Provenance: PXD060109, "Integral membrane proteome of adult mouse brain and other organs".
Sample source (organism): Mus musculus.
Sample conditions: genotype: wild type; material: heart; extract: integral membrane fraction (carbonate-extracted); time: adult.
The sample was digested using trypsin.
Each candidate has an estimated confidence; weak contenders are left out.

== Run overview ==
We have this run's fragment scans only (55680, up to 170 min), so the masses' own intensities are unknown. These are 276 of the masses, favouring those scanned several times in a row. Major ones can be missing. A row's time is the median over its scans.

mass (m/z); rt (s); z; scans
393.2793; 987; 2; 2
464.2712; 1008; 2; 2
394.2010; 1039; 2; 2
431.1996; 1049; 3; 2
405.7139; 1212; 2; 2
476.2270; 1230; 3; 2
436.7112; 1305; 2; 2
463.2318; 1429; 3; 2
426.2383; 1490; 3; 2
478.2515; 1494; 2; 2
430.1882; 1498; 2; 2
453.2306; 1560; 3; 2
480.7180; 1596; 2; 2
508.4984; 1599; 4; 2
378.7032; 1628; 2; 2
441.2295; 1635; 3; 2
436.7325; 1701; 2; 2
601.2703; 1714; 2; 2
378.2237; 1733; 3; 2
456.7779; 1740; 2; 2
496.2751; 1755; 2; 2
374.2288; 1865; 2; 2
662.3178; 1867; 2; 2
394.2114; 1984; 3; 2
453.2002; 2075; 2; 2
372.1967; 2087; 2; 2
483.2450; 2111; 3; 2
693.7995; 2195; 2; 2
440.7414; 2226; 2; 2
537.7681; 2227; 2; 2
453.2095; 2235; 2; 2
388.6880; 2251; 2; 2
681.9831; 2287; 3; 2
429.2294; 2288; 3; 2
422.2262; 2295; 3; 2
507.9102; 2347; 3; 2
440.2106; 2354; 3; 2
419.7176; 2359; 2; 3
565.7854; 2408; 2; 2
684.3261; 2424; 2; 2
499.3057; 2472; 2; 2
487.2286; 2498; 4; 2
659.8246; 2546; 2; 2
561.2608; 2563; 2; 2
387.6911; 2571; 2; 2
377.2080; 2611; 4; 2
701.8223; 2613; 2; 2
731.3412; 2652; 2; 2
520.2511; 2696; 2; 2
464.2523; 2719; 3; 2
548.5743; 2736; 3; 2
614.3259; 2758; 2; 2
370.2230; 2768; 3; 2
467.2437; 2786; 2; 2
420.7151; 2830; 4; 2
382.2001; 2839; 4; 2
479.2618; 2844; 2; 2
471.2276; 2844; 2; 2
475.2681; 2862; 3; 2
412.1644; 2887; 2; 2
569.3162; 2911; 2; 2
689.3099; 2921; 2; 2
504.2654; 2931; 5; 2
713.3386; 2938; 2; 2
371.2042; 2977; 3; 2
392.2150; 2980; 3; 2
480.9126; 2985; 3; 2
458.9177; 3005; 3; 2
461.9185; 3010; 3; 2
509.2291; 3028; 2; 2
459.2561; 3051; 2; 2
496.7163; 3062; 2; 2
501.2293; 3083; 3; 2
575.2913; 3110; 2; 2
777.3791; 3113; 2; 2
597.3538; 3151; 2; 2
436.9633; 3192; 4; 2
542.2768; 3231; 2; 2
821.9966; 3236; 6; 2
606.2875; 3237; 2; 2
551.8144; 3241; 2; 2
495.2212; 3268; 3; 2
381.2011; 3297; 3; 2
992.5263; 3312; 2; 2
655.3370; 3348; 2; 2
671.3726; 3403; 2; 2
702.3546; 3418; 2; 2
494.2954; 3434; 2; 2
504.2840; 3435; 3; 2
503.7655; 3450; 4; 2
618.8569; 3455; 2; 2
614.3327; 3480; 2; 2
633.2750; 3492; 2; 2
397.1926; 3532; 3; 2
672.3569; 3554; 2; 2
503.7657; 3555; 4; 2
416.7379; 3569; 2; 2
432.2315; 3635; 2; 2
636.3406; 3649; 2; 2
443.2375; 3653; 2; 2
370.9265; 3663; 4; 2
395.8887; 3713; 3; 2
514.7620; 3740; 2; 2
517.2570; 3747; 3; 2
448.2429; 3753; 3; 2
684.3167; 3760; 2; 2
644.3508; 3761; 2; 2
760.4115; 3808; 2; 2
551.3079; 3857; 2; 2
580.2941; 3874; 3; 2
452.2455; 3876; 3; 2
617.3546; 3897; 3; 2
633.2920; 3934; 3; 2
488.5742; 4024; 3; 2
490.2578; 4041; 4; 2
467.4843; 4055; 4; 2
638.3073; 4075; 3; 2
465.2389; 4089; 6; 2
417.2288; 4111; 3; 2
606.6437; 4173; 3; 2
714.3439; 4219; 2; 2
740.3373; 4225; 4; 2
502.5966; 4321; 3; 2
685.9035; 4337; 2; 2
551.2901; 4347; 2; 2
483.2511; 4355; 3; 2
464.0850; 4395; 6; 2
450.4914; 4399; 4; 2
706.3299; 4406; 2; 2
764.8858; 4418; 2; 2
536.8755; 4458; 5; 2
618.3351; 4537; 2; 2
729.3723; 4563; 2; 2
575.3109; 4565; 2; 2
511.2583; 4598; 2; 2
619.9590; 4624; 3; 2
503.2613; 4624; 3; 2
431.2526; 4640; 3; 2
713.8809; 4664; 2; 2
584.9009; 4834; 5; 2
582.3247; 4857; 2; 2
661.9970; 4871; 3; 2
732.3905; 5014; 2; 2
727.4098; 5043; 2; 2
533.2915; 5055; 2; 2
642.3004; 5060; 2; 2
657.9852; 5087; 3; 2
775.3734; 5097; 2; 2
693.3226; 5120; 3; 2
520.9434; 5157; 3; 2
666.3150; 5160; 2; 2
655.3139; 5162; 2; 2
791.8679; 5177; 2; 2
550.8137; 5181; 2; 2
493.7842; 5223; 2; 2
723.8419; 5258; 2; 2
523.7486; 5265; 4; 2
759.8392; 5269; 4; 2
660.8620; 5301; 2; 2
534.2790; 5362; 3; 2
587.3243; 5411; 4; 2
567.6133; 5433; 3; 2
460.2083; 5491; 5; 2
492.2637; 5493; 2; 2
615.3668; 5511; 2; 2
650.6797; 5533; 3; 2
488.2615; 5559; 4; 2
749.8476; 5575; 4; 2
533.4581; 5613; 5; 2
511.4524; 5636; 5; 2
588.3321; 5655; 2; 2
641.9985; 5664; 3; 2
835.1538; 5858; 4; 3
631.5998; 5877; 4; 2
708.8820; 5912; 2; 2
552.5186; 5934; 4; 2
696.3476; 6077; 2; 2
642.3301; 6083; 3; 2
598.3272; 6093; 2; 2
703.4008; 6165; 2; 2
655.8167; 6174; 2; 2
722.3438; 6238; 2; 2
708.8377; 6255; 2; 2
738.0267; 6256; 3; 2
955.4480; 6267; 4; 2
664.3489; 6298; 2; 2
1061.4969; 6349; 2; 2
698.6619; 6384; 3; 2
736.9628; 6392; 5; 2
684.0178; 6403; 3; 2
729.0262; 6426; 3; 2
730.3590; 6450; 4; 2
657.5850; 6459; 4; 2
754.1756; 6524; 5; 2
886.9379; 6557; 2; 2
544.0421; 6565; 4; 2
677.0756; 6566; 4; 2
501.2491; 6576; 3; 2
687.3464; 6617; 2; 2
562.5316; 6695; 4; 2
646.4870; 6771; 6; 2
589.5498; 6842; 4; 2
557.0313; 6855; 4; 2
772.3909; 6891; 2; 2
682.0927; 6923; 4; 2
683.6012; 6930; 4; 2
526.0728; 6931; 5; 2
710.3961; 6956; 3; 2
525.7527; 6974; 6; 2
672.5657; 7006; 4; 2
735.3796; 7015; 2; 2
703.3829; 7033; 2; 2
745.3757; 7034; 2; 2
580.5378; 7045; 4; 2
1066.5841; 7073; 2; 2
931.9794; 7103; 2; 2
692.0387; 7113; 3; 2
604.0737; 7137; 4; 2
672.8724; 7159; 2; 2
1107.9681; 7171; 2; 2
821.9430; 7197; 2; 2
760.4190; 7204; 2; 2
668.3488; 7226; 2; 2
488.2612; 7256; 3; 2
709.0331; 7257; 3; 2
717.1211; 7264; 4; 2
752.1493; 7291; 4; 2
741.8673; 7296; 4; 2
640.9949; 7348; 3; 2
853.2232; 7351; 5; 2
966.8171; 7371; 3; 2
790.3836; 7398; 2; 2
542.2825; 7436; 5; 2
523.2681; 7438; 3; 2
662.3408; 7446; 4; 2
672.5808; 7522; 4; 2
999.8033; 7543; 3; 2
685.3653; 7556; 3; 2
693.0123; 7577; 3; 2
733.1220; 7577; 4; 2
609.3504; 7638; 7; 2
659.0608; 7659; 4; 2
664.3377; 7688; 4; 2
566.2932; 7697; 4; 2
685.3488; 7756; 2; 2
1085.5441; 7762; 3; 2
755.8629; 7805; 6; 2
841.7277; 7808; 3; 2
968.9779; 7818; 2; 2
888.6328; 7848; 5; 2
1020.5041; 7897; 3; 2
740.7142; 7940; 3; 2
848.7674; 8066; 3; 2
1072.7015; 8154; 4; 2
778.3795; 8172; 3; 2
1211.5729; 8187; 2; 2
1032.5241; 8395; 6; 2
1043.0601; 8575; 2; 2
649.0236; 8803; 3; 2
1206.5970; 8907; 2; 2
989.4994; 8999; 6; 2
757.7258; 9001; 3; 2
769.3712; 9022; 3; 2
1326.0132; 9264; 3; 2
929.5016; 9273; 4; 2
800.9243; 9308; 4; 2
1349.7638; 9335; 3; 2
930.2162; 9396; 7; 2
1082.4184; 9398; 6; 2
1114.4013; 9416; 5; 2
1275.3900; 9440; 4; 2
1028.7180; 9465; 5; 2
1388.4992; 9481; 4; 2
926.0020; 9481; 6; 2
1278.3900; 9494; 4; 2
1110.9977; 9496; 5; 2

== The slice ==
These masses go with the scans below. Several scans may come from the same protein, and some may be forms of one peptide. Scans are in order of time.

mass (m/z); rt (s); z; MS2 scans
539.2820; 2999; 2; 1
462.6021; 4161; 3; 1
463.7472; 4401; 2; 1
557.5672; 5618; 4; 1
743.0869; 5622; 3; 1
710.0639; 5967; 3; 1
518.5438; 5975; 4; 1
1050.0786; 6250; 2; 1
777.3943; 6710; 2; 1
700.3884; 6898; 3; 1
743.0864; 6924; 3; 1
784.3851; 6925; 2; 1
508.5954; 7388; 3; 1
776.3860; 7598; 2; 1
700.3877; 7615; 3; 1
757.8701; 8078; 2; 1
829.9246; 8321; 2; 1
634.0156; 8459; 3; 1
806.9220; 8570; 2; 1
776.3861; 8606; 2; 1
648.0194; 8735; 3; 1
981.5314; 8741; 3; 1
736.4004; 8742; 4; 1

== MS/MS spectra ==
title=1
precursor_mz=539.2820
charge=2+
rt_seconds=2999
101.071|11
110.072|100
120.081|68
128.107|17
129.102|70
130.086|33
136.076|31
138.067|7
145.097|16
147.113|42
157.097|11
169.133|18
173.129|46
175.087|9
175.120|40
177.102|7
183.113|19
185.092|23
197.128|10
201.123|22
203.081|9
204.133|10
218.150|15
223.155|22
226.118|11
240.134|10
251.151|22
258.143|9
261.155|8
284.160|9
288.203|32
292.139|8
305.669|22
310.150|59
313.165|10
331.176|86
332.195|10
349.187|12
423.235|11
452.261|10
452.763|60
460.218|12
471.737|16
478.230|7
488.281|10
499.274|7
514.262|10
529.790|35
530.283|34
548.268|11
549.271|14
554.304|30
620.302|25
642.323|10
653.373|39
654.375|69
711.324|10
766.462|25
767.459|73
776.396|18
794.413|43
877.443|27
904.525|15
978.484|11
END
Peak assignments: 147.113 -> y1; 349.187 -> y2; 478.230 -> y3; 549.271 -> y4; 620.302 -> y5; 776.396 -> y7; 877.443 -> y8; 978.484 -> y9; 201.123 -> b2; 129.102 -> y1-18; 130.086 -> y1-17; 331.176 -> y2-18; 460.218 -> y3-18; 183.113 -> b2-18; 284.160 -> b3-18; 173.129 -> a2; 530.283 -> p-18^2; 240.134 -> internal-TGV-18; 258.143 -> internal-TGV
Match: VTTGVAAEW[Oxidation]K (90%)

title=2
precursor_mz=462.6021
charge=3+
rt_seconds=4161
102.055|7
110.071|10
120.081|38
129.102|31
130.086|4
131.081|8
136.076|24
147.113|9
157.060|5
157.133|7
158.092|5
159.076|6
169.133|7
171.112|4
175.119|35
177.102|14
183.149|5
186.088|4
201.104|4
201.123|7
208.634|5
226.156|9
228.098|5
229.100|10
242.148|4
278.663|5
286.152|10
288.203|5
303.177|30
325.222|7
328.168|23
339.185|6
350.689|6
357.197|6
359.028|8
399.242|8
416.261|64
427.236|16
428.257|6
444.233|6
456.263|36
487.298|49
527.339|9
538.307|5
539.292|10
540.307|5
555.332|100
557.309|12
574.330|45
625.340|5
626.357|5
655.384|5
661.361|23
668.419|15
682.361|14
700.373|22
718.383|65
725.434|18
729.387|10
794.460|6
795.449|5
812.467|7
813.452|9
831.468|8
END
Peak assignments: 175.119 -> y1; 303.177 -> y2; 416.261 -> y3; 208.634 -> y3^2; 487.298 -> y4; 574.330 -> y5; 661.361 -> y6; 718.383 -> y7; 831.468 -> y8; 226.156 -> b2; 357.197 -> b3; 456.263 -> b4; 555.332 -> b5; 668.419 -> b6; 725.434 -> b7; 812.467 -> b8; 158.092 -> y1-17; 286.152 -> y2-17; 557.309 -> y5-17; 278.663 -> y5-18^2; 700.373 -> y7-18; 350.689 -> y7-18^2; 813.452 -> y8-18; 339.185 -> b3-18; 538.307 -> b5-17; 794.460 -> b8-18; 795.449 -> b8-17; 527.339 -> a5; 131.081 -> internal-SA-28; 159.076 -> internal-SA; 171.112 -> internal-LG; 201.104 -> internal-PM-28; 229.100 -> internal-PM; 242.148 -> internal-LQ; 328.168 -> internal-PMV; 427.236 -> internal-PMVV
Match: KPMVVLGSSALQR (99%)

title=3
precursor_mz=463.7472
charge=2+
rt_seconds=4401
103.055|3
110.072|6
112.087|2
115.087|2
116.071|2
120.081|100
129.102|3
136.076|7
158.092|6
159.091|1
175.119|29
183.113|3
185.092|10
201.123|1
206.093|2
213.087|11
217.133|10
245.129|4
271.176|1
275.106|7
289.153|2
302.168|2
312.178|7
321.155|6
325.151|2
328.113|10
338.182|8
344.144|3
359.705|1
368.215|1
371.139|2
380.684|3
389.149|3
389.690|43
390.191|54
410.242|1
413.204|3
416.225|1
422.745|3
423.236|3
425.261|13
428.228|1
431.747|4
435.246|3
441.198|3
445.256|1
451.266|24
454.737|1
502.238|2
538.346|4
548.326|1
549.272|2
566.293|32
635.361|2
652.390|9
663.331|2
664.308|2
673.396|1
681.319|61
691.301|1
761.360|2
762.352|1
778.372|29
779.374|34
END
Peak assignments: 175.119 -> y1; 312.178 -> y2; 425.261 -> y3; 538.346 -> y4; 652.390 -> y5; 275.106 -> b2; 389.149 -> b3; 502.238 -> b4; 158.092 -> y1-17; 635.361 -> y5-17; 325.151 -> b3-64; 371.139 -> b3-18; 431.747 -> p-64^2; 454.737 -> p-18^2; 110.072 -> imm. H; 112.087 -> imm. R-17
Match: [Formyl]-VM[Oxidation]NILHR (40%)

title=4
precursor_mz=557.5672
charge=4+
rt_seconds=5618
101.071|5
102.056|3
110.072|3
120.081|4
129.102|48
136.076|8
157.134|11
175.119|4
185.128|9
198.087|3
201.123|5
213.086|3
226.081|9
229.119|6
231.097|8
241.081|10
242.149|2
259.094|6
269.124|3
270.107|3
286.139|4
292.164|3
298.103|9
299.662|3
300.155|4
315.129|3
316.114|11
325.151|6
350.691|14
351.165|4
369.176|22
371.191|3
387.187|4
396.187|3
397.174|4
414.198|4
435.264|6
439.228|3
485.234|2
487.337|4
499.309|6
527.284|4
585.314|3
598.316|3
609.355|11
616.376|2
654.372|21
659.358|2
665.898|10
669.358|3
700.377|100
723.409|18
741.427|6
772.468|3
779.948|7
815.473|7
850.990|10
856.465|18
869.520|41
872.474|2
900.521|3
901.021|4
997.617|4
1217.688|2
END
Peak assignments: 487.337 -> y4; 616.376 -> y5; 772.468 -> y7; 869.520 -> y8; 435.264 -> y8^2; 997.617 -> y9; 499.309 -> y9^2; 1217.688 -> y11; 609.355 -> y11^2; 665.898 -> y12^2; 723.409 -> y13^2; 779.948 -> y14^2; 815.473 -> y15^2; 850.990 -> y16^2; 900.521 -> y17^2; 185.128 -> b2; 300.155 -> b3; 527.284 -> b5; 598.316 -> b6; 669.358 -> b7; 129.102 -> y1-18; 157.134 -> a2; 242.149 -> internal-VAA; 286.139 -> internal-DLG; 315.129 -> internal-AS[Formyl]Q; 371.191 -> internal-AALD; 414.198 -> internal-AS[Formyl]QV; 101.071 -> imm. Q; 102.056 -> imm. E; 136.076 -> imm. Y; 901.021 -> y17^2 13C
Match: IAS[Formyl]QVAALDLGYKPGVEAIRK (80%) / [Formyl]-IASQVAALDLGYKPGVEAIRK (5%)
The doubt is over which residue is modified.

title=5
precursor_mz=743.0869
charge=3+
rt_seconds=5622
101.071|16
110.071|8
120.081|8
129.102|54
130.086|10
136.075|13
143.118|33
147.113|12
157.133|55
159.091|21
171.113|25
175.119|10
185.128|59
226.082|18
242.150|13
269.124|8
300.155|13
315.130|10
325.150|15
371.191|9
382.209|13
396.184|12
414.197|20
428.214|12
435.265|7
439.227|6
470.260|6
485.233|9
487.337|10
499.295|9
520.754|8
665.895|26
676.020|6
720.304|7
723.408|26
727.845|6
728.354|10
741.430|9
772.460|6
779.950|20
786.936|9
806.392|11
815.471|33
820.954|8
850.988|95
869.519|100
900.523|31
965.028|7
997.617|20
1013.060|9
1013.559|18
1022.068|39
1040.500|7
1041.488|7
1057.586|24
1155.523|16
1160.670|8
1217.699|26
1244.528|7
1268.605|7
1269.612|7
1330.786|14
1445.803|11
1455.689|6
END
Peak assignments: 147.113 -> y1; 487.337 -> y4; 772.460 -> y7; 869.519 -> y8; 435.265 -> y8^2; 997.617 -> y9; 1160.670 -> y10; 1217.699 -> y11; 1330.786 -> y12; 665.895 -> y12^2; 1445.803 -> y13; 723.408 -> y13^2; 779.950 -> y14^2; 815.471 -> y15^2; 850.988 -> y16^2; 900.523 -> y17^2; 1022.068 -> y19^2; 1057.586 -> y20^2; 185.128 -> b2; 300.155 -> b3; 428.214 -> b4; 129.102 -> y1-18; 130.086 -> y1-17; 1013.060 -> y19-18^2; 1013.559 -> y19-17^2; 157.133 -> a2; 143.118 -> internal-VA-28; 171.113 -> internal-VA; 242.150 -> internal-VAA; 315.130 -> internal-AS[Formyl]Q; 371.191 -> internal-AALD; 414.197 -> internal-AS[Formyl]QV; 101.071 -> imm. Q; 136.075 -> imm. Y
Match: IAS[Formyl]QVAALDLGYKPGVEAIRK (90%)

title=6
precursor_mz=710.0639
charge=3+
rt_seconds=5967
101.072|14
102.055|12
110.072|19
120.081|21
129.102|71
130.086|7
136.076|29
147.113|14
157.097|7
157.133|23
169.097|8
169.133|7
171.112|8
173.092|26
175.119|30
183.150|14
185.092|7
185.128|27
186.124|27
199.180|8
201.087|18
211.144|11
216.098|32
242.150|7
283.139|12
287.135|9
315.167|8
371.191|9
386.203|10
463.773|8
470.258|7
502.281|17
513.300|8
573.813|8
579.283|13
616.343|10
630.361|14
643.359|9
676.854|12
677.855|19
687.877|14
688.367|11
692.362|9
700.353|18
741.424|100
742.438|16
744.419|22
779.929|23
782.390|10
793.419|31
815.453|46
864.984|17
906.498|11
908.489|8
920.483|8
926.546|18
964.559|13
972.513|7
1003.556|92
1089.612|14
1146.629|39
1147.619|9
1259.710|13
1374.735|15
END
Peak assignments: 175.119 -> y1; 741.424 -> y7; 926.546 -> y8; 463.773 -> y8^2; 1089.612 -> y9; 1146.629 -> y10; 573.813 -> y10^2; 1259.710 -> y11; 630.361 -> y11^2; 1374.735 -> y12; 687.877 -> y12^2; 744.419 -> y13^2; 779.929 -> y14^2; 815.453 -> y15^2; 864.984 -> y16^2; 972.513 -> y18^2; 185.128 -> b2; 964.559 -> b10-18; 157.133 -> a2; 129.102 -> internal-GV-28; 157.097 -> internal-GV; 171.112 -> internal-VA; 173.092 -> internal-EA-28; 201.087 -> internal-EA; 216.098 -> internal-SQ; 242.150 -> internal-VAA; 287.135 -> internal-ASQ; 315.167 -> internal-SQV; 371.191 -> internal-AALD; 386.203 -> internal-ASQV; 101.072 -> imm. Q; 102.055 -> imm. E; 136.076 -> imm. Y
Match: IASQVAALDLGYK[Carbamidomethyl]PGVEAIR (75%)

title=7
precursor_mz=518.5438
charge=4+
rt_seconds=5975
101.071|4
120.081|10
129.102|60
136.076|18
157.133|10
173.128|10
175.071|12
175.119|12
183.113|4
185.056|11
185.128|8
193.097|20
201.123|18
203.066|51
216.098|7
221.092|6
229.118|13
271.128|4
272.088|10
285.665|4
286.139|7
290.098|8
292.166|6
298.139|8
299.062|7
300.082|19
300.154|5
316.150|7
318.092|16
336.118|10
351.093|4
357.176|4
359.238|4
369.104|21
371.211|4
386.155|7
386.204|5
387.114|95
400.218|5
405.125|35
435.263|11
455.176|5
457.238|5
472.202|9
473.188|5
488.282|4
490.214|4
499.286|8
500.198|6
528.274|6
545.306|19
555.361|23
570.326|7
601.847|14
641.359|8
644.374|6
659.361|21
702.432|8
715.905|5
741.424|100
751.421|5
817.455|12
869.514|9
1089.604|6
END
Peak assignments: 175.119 -> y1; 359.238 -> y3; 488.282 -> y4; 644.374 -> y6; 741.424 -> y7; 371.211 -> y7^2; 869.514 -> y8; 435.263 -> y8^2; 1089.604 -> y10; 545.306 -> y10^2; 601.847 -> y11^2; 659.361 -> y12^2; 715.905 -> y13^2; 751.421 -> y14^2; 185.128 -> b2; 400.218 -> b4; 499.286 -> b5; 570.326 -> b6; 641.359 -> b7; 285.665 -> y5-17^2; 157.133 -> a2; 286.139 -> internal-DLG; 300.154 -> internal-ALD; 357.176 -> internal-GVEA; 386.204 -> internal-ASQV; 101.071 -> imm. Q; 136.076 -> imm. Y
Match: IASQVAALDLGYKPGVEAIR (99%)
Probable co-eluting peptide: GYDFPAVLR, 2+, precursor 519.27. Ions: 221.092 -> b2; 336.118 -> b3; 555.361 -> y5; 702.432 -> y6; 817.455 -> y7

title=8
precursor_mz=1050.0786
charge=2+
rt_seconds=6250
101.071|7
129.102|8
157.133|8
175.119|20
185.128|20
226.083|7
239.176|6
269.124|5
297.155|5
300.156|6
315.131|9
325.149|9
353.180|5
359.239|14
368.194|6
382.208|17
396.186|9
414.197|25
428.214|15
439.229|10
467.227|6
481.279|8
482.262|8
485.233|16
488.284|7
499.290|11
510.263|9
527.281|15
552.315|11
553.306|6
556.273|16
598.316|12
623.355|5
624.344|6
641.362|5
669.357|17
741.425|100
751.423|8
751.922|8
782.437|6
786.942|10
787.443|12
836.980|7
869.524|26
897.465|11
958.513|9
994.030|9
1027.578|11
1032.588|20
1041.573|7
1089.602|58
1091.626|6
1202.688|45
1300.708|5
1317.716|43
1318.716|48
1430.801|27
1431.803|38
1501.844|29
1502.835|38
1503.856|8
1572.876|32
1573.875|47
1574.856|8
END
Against scan 7, this peptide measures about 28.00 Da heavier. Recurring here: that scan's b2, y1, y3, y4, y7, y8, y10 and y14^2. Moved by the same mass: scan 7's b4 to 428.214, b5 to 527.281, b6 to 598.316, b7 to 669.357.
Peak assignments: 175.119 -> y1; 359.239 -> y3; 488.284 -> y4; 741.425 -> y7; 869.524 -> y8; 1032.588 -> y9; 1089.602 -> y10; 1202.688 -> y11; 1317.716 -> y12; 1430.801 -> y13; 1501.844 -> y14; 751.423 -> y14^2; 1572.876 -> y15; 786.942 -> y15^2; 185.128 -> b2; 300.156 -> b3; 428.214 -> b4; 527.281 -> b5; 598.316 -> b6; 669.357 -> b7; 782.437 -> b8; 897.465 -> b9; 157.133 -> a2; 499.290 -> a5; 641.362 -> a7; 1041.573 -> p-17^2; 315.131 -> internal-AS[Formyl]Q; 414.197 -> internal-AS[Formyl]QV; 101.071 -> imm. Q; 751.922 -> y14^2 13C; 787.443 -> y15^2 13C; 1318.716 -> y12 13C; 1431.803 -> y13 13C; 1502.835 -> y14 13C; 1573.875 -> y15 13C
Match: IAS[Formyl]QVAALDLGYKPGVEAIR (85%)

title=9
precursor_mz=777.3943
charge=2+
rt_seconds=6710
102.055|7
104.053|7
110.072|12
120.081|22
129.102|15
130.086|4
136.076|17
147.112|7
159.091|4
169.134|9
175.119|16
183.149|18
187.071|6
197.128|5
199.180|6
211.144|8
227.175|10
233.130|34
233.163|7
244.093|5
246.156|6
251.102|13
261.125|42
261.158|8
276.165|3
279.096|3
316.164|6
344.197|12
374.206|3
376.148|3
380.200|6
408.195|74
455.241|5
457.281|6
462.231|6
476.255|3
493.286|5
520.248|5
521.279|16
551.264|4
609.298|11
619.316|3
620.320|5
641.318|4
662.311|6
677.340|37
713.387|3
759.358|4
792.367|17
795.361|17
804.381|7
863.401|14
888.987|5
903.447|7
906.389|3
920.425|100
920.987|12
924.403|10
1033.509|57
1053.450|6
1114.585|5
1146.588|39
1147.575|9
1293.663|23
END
Peak assignments: 175.119 -> y1; 276.165 -> y2; 620.320 -> y5; 677.340 -> y6; 792.367 -> y7; 863.401 -> y8; 920.425 -> y9; 1033.509 -> y10; 1146.588 -> y11; 1293.663 -> y12; 261.125 -> b2; 408.195 -> b3; 521.279 -> b4; 197.128 -> b2-64; 344.197 -> b3-64; 457.281 -> b4-64; 233.130 -> a2; 380.200 -> a3; 493.286 -> a4; 187.071 -> internal-AD; 199.180 -> internal-LL-28; 227.175 -> internal-LL; 233.163 -> internal-LF-28; 244.093 -> internal-GAD; 261.158 -> internal-LF; 104.053 -> imm. M; 120.081 -> imm. F
Match: M[Oxidation]LFLLGADGGC[Propionamide]ITR (70%)

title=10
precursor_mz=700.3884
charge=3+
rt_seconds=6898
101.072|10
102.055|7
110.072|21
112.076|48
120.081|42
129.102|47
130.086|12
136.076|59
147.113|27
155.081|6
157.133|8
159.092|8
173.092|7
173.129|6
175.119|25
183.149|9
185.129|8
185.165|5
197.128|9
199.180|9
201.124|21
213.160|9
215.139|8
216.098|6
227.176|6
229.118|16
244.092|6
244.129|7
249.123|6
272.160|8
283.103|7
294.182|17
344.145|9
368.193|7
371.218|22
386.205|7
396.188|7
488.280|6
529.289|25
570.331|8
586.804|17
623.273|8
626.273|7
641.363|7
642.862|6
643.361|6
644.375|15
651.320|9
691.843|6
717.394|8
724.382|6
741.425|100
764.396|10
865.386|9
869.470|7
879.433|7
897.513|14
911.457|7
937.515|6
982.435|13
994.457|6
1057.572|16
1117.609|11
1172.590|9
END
Same neutral mass as scan 8, in a different charge state, but 11 min later. A modification may sit on another residue here, which would move the fragments between the two sites. The peaks in common include that scan's b2, y1, y4 and y7.
Peak assignments: 175.119 -> y1; 488.280 -> y4; 294.182 -> y5^2; 644.375 -> y6; 741.425 -> y7; 371.218 -> y7^2; 897.513 -> y8; 1117.609 -> y10; 185.129 -> b2; 272.160 -> b3; 570.331 -> b6; 641.363 -> b7; 869.470 -> b9; 157.133 -> a2; 386.205 -> internal-ASQV; 101.072 -> imm. Q; 102.055 -> imm. E; 136.076 -> imm. Y
Match: IASQVAALDLGYK[Formyl]PGVEAIR (90%)

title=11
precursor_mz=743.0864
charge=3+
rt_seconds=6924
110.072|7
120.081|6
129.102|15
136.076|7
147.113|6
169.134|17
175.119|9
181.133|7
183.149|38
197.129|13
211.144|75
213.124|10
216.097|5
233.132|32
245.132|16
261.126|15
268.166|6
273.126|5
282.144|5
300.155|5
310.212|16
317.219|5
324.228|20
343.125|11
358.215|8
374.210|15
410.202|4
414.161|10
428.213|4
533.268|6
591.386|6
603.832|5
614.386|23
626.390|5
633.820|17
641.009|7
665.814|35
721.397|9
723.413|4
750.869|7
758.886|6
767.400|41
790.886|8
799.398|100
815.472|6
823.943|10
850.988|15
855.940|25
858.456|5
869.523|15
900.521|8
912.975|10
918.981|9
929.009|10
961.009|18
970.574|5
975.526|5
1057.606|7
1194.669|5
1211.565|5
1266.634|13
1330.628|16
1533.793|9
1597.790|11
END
Peak assignments: 147.113 -> y1; 869.523 -> y8; 723.413 -> y13^2; 815.472 -> y15^2; 850.988 -> y16^2; 900.521 -> y17^2; 213.124 -> b2; 300.155 -> b3; 428.213 -> b4; 129.102 -> y1-18; 282.144 -> b3-18; 410.202 -> b4-18; 136.076 -> imm. Y
Match: [Formyl]-IASQVAALDLGYKPGVEAIRK (35%)

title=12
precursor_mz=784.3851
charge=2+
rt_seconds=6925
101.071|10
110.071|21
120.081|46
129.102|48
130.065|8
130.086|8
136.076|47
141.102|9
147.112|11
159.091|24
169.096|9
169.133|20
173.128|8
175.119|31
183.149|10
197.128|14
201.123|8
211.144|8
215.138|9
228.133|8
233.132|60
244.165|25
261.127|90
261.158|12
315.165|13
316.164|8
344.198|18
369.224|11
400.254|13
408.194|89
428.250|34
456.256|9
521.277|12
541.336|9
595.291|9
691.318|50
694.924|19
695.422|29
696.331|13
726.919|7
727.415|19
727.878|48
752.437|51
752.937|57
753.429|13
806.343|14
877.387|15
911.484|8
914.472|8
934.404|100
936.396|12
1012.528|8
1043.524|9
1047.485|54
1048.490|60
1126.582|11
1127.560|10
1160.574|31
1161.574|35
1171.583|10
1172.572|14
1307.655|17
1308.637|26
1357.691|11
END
Peak assignments: 175.119 -> y1; 691.318 -> y6; 806.343 -> y7; 877.387 -> y8; 934.404 -> y9; 1047.485 -> y10; 1160.574 -> y11; 1307.655 -> y12; 261.127 -> b2; 408.194 -> b3; 521.277 -> b4; 197.128 -> b2-64; 344.198 -> b3-64; 233.132 -> a2; 120.081 -> imm. F; 1048.490 -> y10 13C; 1161.574 -> y11 13C
Match: M[Oxidation]LFLLGADGGC[Carbamidomethyl]IT[Formyl]R (85%)

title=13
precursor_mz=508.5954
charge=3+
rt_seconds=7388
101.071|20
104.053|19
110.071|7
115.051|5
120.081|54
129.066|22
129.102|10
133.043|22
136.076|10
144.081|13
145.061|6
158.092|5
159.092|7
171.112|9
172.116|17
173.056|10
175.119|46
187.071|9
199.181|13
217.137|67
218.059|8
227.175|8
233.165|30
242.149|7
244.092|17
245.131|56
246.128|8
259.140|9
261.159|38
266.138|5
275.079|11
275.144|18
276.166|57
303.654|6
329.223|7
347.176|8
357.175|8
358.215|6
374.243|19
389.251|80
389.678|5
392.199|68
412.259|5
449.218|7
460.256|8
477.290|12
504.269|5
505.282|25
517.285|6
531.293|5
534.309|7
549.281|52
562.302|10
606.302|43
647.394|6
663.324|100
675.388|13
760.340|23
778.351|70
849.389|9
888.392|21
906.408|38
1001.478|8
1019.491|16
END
Peak assignments: 175.119 -> y1; 276.166 -> y2; 389.251 -> y3; 549.281 -> y4; 275.144 -> y4^2; 606.302 -> y5; 303.654 -> y5^2; 663.324 -> y6; 778.351 -> y7; 389.678 -> y7^2; 849.389 -> y8; 906.408 -> y9; 1019.491 -> y10; 245.131 -> b2; 392.199 -> b3; 505.282 -> b4; 675.388 -> b6; 158.092 -> y1-17; 259.140 -> y2-17; 266.138 -> y4-18^2; 760.340 -> y7-18; 888.392 -> y9-18; 1001.478 -> y10-18; 217.137 -> a2; 477.290 -> a4; 647.394 -> a6; 101.071 -> internal-GA-28; 115.051 -> internal-GG; 129.066 -> internal-GA; 145.061 -> internal-DG-28; 171.112 -> internal-LG; 173.056 -> internal-DG; 187.071 -> internal-AD; 199.181 -> internal-LL-28; 218.059 -> internal-GC[Carbamidomethyl]; 227.175 -> internal-LL; 233.165 -> internal-LF-28; 242.149 -> internal-LGA; 244.092 -> internal-GAD; 261.159 -> internal-LF; 275.079 -> internal-GGC[Carbamidomethyl]; 357.175 -> internal-LGAD; 374.243 -> internal-LFL; 104.053 -> imm. M; 120.081 -> imm. F; 133.043 -> imm. C(cam)
Match: MLFLLGADGGC[Carbamidomethyl]ITR (99%)

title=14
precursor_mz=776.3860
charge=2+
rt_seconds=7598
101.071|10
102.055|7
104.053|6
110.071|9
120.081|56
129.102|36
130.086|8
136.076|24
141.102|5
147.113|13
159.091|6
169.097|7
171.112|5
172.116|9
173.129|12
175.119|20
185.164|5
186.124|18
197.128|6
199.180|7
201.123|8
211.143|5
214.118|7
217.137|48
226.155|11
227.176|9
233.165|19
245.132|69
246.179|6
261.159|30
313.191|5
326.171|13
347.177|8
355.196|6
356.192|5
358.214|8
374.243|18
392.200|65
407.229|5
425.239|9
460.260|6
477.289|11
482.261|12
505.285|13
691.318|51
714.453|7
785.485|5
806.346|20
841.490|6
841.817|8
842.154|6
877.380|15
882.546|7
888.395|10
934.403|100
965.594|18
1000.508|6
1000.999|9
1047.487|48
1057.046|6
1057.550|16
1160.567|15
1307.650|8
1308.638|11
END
Against scan 12, this peptide measures about 16.00 Da lighter. The peaks in common include that scan's y1, y6, y7, y8, y9, y10, y11 and y12. Shifted by that mass: scan 12's b2 to 245.132, b3 to 392.200, b4 to 505.285.
Peak assignments: 175.119 -> y1; 691.318 -> y6; 806.346 -> y7; 877.380 -> y8; 934.403 -> y9; 1047.487 -> y10; 1160.567 -> y11; 1307.650 -> y12; 245.132 -> b2; 392.200 -> b3; 505.285 -> b4; 217.137 -> a2; 477.289 -> a4; 171.112 -> internal-LG; 199.180 -> internal-LL-28; 227.176 -> internal-LL; 233.165 -> internal-LF-28; 261.159 -> internal-LF; 374.243 -> internal-LFL; 104.053 -> imm. M; 120.081 -> imm. F
Match: MLFLLGADGGC[Carbamidomethyl]IT[Formyl]R (85%)

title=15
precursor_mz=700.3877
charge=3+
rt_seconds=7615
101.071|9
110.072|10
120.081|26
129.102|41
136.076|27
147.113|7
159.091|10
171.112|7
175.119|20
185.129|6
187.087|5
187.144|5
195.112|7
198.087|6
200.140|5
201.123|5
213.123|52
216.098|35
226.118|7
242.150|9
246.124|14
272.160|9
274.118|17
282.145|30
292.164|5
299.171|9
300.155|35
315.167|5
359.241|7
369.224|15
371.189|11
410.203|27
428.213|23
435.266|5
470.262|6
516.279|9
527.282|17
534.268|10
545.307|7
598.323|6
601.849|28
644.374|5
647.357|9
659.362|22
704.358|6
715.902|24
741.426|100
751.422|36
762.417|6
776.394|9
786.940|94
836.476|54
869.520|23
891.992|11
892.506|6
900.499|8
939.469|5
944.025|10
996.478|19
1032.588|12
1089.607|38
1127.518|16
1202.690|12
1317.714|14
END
Same neutral mass as scan 8, at another charge, but 23 min later. A modification may sit on another residue here, which would move the fragments between the two sites. Shared peaks include that scan's y7, y8, y9, y10, y11, y12, y14^2 and y15^2.
Peak assignments: 175.119 -> y1; 359.241 -> y3; 644.374 -> y6; 741.426 -> y7; 869.520 -> y8; 435.266 -> y8^2; 1032.588 -> y9; 1089.607 -> y10; 545.307 -> y10^2; 1202.690 -> y11; 601.849 -> y11^2; 1317.714 -> y12; 659.362 -> y12^2; 715.902 -> y13^2; 751.422 -> y14^2; 786.940 -> y15^2; 836.476 -> y16^2; 900.499 -> y17^2; 944.025 -> y18^2; 213.123 -> b2; 300.155 -> b3; 428.213 -> b4; 527.282 -> b5; 598.323 -> b6; 891.992 -> y17-17^2; 195.112 -> b2-18; 282.145 -> b3-18; 410.203 -> b4-18; 185.129 -> a2; 272.160 -> a3; 171.112 -> internal-VA; 198.087 -> internal-SQ-18; 216.098 -> internal-SQ; 242.150 -> internal-VAA; 292.164 -> internal-YK; 299.171 -> internal-QVA; 315.167 -> internal-SQV; 101.071 -> imm. Q; 136.076 -> imm. Y
Match: [Formyl]-IASQVAALDLGYKPGVEAIR (85%)

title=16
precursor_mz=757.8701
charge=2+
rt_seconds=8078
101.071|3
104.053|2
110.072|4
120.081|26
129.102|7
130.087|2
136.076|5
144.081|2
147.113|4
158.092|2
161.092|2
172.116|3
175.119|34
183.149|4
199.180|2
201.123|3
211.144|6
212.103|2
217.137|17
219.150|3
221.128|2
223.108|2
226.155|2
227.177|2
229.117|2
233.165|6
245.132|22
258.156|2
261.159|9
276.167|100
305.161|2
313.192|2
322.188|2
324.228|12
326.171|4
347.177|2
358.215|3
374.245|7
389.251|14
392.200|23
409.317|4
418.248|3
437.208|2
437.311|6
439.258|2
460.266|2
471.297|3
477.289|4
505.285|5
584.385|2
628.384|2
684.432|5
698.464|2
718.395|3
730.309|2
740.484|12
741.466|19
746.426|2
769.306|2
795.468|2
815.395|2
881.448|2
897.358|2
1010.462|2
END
Relative to scan 13, the neutral mass is about 9.04 Da lighter. Recurring here: that scan's b2, b3, b4, y1, y2 and y3. Moved by the same mass: that scan's y7 to 769.306, y10 to 1010.462.
Peak assignments: 175.119 -> y1; 276.167 -> y2; 389.251 -> y3; 769.306 -> y7; 1010.462 -> y10; 245.132 -> b2; 392.200 -> b3; 505.285 -> b4; 746.426 -> b7; 158.092 -> y1-17; 258.156 -> y2-18; 217.137 -> a2; 477.289 -> a4; 199.180 -> internal-LL-28; 227.177 -> internal-LL; 233.165 -> internal-LF-28; 261.159 -> internal-LF; 374.245 -> internal-LFL; 104.053 -> imm. M; 120.081 -> imm. F
Match: MLFLLGADGGC[Trioxidation]ITR (85%)

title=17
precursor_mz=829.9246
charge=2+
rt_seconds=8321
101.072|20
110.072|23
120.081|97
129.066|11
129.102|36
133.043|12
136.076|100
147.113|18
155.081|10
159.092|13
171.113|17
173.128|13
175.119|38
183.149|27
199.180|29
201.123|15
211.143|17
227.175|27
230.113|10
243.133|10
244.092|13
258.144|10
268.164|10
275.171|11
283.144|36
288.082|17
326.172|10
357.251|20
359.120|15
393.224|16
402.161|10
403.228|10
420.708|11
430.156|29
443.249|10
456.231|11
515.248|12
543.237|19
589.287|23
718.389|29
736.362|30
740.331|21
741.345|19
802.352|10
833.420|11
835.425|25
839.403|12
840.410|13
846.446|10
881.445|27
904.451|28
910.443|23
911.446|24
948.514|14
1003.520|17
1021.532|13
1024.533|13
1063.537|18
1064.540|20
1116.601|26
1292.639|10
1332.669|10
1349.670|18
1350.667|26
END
Peak assignments: 147.113 -> y1; 275.171 -> y2; 833.420 -> y7; 904.451 -> y8; 1003.520 -> y9; 1116.601 -> y10; 288.082 -> b3; 359.120 -> b4; 430.156 -> b5; 543.237 -> b6; 129.102 -> y1-18; 258.144 -> y2-17; 402.161 -> a5; 515.248 -> a6; 101.072 -> imm. Q
Match: DDGAAILVAVS[Formyl]NMVQK (80%)

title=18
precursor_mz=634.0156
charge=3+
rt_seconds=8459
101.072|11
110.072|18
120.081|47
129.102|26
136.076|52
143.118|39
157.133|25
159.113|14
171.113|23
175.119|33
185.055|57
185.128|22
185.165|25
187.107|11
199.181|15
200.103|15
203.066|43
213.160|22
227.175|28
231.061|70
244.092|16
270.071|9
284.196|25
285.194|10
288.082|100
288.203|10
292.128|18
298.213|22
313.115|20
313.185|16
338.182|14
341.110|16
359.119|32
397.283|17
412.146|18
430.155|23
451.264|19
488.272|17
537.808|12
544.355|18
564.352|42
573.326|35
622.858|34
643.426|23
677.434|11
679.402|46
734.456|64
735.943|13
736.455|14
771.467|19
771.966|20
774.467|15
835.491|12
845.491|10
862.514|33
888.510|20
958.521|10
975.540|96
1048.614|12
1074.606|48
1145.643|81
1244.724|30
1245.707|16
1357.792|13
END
Peak assignments: 175.119 -> y1; 288.203 -> y2; 544.355 -> y4; 643.426 -> y5; 774.467 -> y6; 888.510 -> y7; 975.540 -> y8; 488.272 -> y8^2; 1074.606 -> y9; 537.808 -> y9^2; 1145.643 -> y10; 573.326 -> y10^2; 1244.724 -> y11; 622.858 -> y11^2; 1357.792 -> y12; 679.402 -> y12^2; 735.943 -> y13^2; 771.467 -> y14^2; 835.491 -> y16^2; 231.061 -> b2; 288.082 -> b3; 359.119 -> b4; 430.155 -> b5; 958.521 -> y8-17; 270.071 -> b3-18; 341.110 -> b4-18; 412.146 -> b5-18; 203.066 -> a2; 143.118 -> internal-VA-28; 157.133 -> internal-AI-28; 159.113 -> internal-VS-28; 171.113 -> internal-VA; 185.128 -> internal-AI; 185.165 -> internal-LV-28; 187.107 -> internal-VS; 199.181 -> internal-IL-28; 200.103 -> internal-GAA; 213.160 -> internal-LV; 227.175 -> internal-IL; 244.092 -> internal-DGA; 284.196 -> internal-LVA; 298.213 -> internal-AIL; 313.185 -> internal-GAAI; 397.283 -> internal-AILV; 101.072 -> imm. Q; 771.966 -> y14^2 13C
Match: DDGAAILVAVSNMVQKIR (99%)

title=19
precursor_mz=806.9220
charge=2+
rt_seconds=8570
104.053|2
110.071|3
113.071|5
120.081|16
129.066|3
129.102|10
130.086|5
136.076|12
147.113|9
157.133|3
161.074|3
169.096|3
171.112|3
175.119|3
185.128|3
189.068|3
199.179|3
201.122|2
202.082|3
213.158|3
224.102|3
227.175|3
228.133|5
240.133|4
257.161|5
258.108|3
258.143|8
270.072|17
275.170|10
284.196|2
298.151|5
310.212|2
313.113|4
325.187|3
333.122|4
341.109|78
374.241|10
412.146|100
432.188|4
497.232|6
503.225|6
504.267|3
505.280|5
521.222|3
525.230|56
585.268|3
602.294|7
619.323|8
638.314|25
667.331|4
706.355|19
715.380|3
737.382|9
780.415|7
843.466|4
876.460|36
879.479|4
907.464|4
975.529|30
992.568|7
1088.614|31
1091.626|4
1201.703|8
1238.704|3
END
Peak assignments: 147.113 -> y1; 275.170 -> y2; 374.241 -> y3; 505.280 -> y4; 619.323 -> y5; 706.355 -> y6; 876.460 -> y8; 975.529 -> y9; 1088.614 -> y10; 1201.703 -> y11; 270.072 -> b3; 341.109 -> b4; 412.146 -> b5; 525.230 -> b6; 638.314 -> b7; 737.382 -> b8; 129.102 -> y1-18; 130.086 -> y1-17; 257.161 -> y2-18; 258.143 -> y2-17; 602.294 -> y5-17; 313.113 -> a4; 497.232 -> a6; 129.066 -> internal-GA; 157.133 -> internal-AI-28; 171.112 -> internal-VA; 185.128 -> internal-AI; 199.179 -> internal-IL-28; 202.082 -> internal-SN; 213.158 -> internal-LV; 227.175 -> internal-IL; 228.133 -> internal-VQ; 284.196 -> internal-LVA; 333.122 -> internal-SNM; 432.188 -> internal-VSNM; 104.053 -> imm. M
Match: D[Dehydrated]DGAAILVAVSNMVQK (45%) / DD[Dehydrated]GAAILVAVSNMVQK (45%)
The doubt is over which residue is modified.

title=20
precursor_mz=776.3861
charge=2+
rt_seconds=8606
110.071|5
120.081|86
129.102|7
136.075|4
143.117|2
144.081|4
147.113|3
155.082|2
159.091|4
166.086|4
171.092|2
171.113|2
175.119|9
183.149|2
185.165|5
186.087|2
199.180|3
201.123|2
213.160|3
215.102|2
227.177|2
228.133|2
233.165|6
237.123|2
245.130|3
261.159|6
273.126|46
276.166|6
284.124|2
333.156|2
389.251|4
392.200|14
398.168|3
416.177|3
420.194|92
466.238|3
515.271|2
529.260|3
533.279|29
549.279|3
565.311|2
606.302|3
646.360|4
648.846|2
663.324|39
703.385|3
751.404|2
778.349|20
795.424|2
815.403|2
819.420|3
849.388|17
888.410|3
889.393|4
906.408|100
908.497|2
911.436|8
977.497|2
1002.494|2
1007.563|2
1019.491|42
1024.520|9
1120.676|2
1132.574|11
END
Against scan 13, the neutral mass is about 27.99 Da heavier. The peaks in common include scan 13's y3, y4, y5, y6, y7, y8, y9 and y10. Moved by the same mass: that scan's b2 to 273.126, b3 to 420.194, b4 to 533.279, b6 to 703.385.
Peak assignments: 175.119 -> y1; 276.166 -> y2; 389.251 -> y3; 549.279 -> y4; 606.302 -> y5; 663.324 -> y6; 778.349 -> y7; 849.388 -> y8; 906.408 -> y9; 1019.491 -> y10; 1132.574 -> y11; 273.126 -> b2; 420.194 -> b3; 533.279 -> b4; 646.360 -> b5; 703.385 -> b6; 515.271 -> b4-18; 245.130 -> a2; 392.200 -> a3; 143.117 -> internal-LG-28; 171.113 -> internal-LG; 199.180 -> internal-LL-28; 227.177 -> internal-LL; 233.165 -> internal-LF-28; 261.159 -> internal-LF; 120.081 -> imm. F
Match: [Formyl]-MLFLLGADGGC[Carbamidomethyl]ITR (85%)

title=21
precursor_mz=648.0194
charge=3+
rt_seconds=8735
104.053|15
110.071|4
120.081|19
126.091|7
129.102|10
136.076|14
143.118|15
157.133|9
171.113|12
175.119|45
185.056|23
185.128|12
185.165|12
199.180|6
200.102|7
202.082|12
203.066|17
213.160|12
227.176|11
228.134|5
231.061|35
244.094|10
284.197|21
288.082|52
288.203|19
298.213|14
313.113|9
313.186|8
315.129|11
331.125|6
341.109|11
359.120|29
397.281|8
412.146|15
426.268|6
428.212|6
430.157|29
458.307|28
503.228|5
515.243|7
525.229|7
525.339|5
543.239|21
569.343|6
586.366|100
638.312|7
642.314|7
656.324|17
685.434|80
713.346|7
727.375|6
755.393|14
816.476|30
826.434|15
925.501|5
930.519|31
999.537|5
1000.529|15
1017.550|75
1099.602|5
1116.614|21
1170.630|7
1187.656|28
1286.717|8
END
Relative to scan 18, the neutral mass is about 42.01 Da heavier. Shared peaks include that scan's b2, b3, b4, b5, y1 and y2. Shifted by that mass: that scan's y4 to 586.366, y5 to 685.434, y6 to 816.476, y7 to 930.519, y8 to 1017.550.
Peak assignments: 175.119 -> y1; 288.203 -> y2; 458.307 -> y3; 586.366 -> y4; 685.434 -> y5; 816.476 -> y6; 930.519 -> y7; 1017.550 -> y8; 1116.614 -> y9; 1187.656 -> y10; 1286.717 -> y11; 231.061 -> b2; 288.082 -> b3; 359.120 -> b4; 430.157 -> b5; 543.239 -> b6; 656.324 -> b7; 755.393 -> b8; 826.434 -> b9; 925.501 -> b10; 569.343 -> y4-17; 999.537 -> y8-18; 1000.529 -> y8-17; 1099.602 -> y9-17; 1170.630 -> y10-17; 341.109 -> b4-18; 412.146 -> b5-18; 525.229 -> b6-18; 638.312 -> b7-18; 203.066 -> a2; 331.125 -> a4; 515.243 -> a6; 157.133 -> internal-AI-28; 171.113 -> internal-VA; 185.128 -> internal-AI; 185.165 -> internal-LV-28; 199.180 -> internal-IL-28; 200.102 -> internal-GAA; 202.082 -> internal-SN; 213.160 -> internal-LV; 227.176 -> internal-IL; 228.134 -> internal-VQ; 244.094 -> internal-DGA; 284.197 -> internal-K[Acetyl]I; 298.213 -> internal-AIL; 313.186 -> internal-GAAI; 315.129 -> internal-DGAA; 397.281 -> internal-AILV; 104.053 -> imm. M; 126.091 -> imm. K(ac)-17; 143.118 -> imm. K(ac)
Match: DDGAAILVAVSNMVQK[Acetyl]IR (90%)

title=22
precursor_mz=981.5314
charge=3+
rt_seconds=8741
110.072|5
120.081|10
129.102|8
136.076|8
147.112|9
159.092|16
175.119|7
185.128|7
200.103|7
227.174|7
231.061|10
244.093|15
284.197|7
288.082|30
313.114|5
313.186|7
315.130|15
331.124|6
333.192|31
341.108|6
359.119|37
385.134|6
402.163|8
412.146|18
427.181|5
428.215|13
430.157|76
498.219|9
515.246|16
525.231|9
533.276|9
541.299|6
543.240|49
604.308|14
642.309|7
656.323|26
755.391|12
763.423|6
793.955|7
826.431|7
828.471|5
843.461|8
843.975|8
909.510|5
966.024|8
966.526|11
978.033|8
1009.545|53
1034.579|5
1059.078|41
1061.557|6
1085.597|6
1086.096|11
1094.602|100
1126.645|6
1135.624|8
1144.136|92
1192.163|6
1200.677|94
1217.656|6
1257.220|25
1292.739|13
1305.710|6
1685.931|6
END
Relative to scan 18, this peptide measures about 1042.55 Da heavier. Recurring here: scan 18's b2, b3, b4 and b5. Shifted by that mass, divided by the ion's charge: scan 18's y1 to 1217.656 (y11 here), y8^2 to 1009.545 (y18^2 here), y9^2 to 1059.078 (y19^2 here), y10^2 to 1094.602 (y20^2 here), y11^2 to 1144.136 (y21^2 here).
Peak assignments: 147.112 -> y1; 333.192 -> y2; 533.276 -> y4; 604.308 -> y5; 1061.557 -> y10; 1217.656 -> y11; 793.955 -> y14^2; 966.024 -> y17^2; 1009.545 -> y18^2; 1059.078 -> y19^2; 1094.602 -> y20^2; 1144.136 -> y21^2; 1200.677 -> y22^2; 1257.220 -> y23^2; 1292.739 -> y24^2; 231.061 -> b2; 288.082 -> b3; 359.119 -> b4; 430.157 -> b5; 543.240 -> b6; 656.323 -> b7; 755.391 -> b8; 826.431 -> b9; 1305.710 -> b26^2; 129.102 -> y1-18; 1085.597 -> y20-18^2; 1086.096 -> y20-17^2; 1135.624 -> y21-17^2; 1192.163 -> y22-17^2; 341.108 -> b4-18; 412.146 -> b5-18; 525.231 -> b6-18; 331.124 -> a4; 402.163 -> a5; 515.246 -> a6; 185.128 -> internal-AI; 200.103 -> internal-GAA; 227.174 -> internal-IL; 244.093 -> internal-DGA; 284.197 -> internal-LVA; 313.186 -> internal-GAAI; 315.130 -> internal-DGAA; 159.092 -> imm. W; 966.526 -> y17^2 13C
Match: DDGAAILVAVSNMVQKIRVTTGVAAEWK (99%)

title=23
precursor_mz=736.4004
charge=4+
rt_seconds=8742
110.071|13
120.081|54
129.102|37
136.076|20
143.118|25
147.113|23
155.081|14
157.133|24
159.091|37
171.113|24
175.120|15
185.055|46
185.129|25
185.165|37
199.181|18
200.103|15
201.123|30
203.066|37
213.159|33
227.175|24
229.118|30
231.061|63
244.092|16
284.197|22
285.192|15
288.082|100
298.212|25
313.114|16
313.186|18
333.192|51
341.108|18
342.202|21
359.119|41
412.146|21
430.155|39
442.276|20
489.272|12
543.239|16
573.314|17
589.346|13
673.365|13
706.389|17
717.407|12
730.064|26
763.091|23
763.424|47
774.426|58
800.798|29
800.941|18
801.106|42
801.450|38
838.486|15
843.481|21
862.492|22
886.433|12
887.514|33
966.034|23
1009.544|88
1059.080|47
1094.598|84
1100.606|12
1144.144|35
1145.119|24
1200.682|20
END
Same neutral mass as scan 22, at another charge and at about the same time. Shared peaks include that scan's b6, y1, y2, y17^2, y18^2, y19^2, y20^2 and y22^2.
Peak assignments: 147.113 -> y1; 333.192 -> y2; 843.481 -> y15^2; 966.034 -> y17^2; 1009.544 -> y18^2; 673.365 -> y18^3; 1059.080 -> y19^2; 706.389 -> y19^3; 1094.598 -> y20^2; 730.064 -> y20^3; 763.091 -> y21^3; 1200.682 -> y22^2; 838.486 -> y23^3; 231.061 -> b2; 288.082 -> b3; 359.119 -> b4; 430.155 -> b5; 543.239 -> b6; 129.102 -> y1-18; 341.108 -> b4-18; 412.146 -> b5-18; 203.066 -> a2; 143.118 -> internal-VA-28; 157.133 -> internal-AI-28; 171.113 -> internal-VA; 185.129 -> internal-AI; 185.165 -> internal-LV-28; 199.181 -> internal-IL-28; 200.103 -> internal-GAA; 201.123 -> internal-VT; 213.159 -> internal-LV; 227.175 -> internal-IL; 244.092 -> internal-DGA; 284.197 -> internal-LVA; 298.212 -> internal-AIL; 313.186 -> internal-GAAI; 159.091 -> imm. W; 763.424 -> y21^3 13C
Match: DDGAAILVAVSNMVQKIRVTTGVAAEWK (90%)

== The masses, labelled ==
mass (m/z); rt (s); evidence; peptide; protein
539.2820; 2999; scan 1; VTTGVAAEW[Oxidation]K; Ndufs1
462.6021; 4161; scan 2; KPMVVLGSSALQR; Ndufs1
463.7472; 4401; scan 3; [Formyl]-VM[Oxidation]NILHR (only a guess); Ndufs1, if the peptide is right
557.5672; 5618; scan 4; IAS[Formyl]QVAALDLGYKPGVEAIRK (site uncertain); Ndufs1
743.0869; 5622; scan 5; IAS[Formyl]QVAALDLGYKPGVEAIRK; Ndufs1
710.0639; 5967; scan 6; IASQVAALDLGYK[Carbamidomethyl]PGVEAIR (uncertain); Ndufs1, if the peptide is right
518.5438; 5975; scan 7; IASQVAALDLGYKPGVEAIR; Ndufs1
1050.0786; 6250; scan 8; IAS[Formyl]QVAALDLGYKPGVEAIR; Ndufs1
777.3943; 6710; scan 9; M[Oxidation]LFLLGADGGC[Propionamide]ITR (uncertain); Ndufs1, if the peptide is right
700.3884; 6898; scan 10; IASQVAALDLGYK[Formyl]PGVEAIR; Ndufs1
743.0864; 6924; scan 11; [Formyl]-IASQVAALDLGYKPGVEAIRK (only a guess); Ndufs1, if the peptide is right
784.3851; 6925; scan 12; M[Oxidation]LFLLGADGGC[Carbamidomethyl]IT[Formyl]R; Ndufs1
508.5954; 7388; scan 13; MLFLLGADGGC[Carbamidomethyl]ITR; Ndufs1
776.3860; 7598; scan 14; MLFLLGADGGC[Carbamidomethyl]IT[Formyl]R; Ndufs1
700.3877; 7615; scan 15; [Formyl]-IASQVAALDLGYKPGVEAIR; Ndufs1
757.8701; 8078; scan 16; MLFLLGADGGC[Trioxidation]ITR; Ndufs1
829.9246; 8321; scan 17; DDGAAILVAVS[Formyl]NMVQK (uncertain); Ndufs1, if the peptide is right
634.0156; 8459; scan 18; DDGAAILVAVSNMVQKIR; Ndufs1
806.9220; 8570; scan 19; D[Dehydrated]DGAAILVAVSNMVQK (site uncertain); Ndufs1
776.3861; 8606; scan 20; [Formyl]-MLFLLGADGGC[Carbamidomethyl]ITR; Ndufs1
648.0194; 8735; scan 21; DDGAAILVAVSNMVQK[Acetyl]IR; Ndufs1
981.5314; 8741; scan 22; DDGAAILVAVSNMVQKIRVTTGVAAEWK; Ndufs1
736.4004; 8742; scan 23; DDGAAILVAVSNMVQKIRVTTGVAAEWK; Ndufs1

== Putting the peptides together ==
- Scans 1, 2, 4, 5, 7, 8, 10, 12, 13, 14, 15, 16, 18, 19, 20, 21, 22 and 23: 8 peptides of NADH-ubiquinone oxidoreductase 75 kDa subunit, mitochondrial (Ndufs1, Q91VD9). These scans cover residues 471-511, 519-539 and 544-557 of its 727 residues. Scans 3, 6, 9, 11 and 17 may belong here too.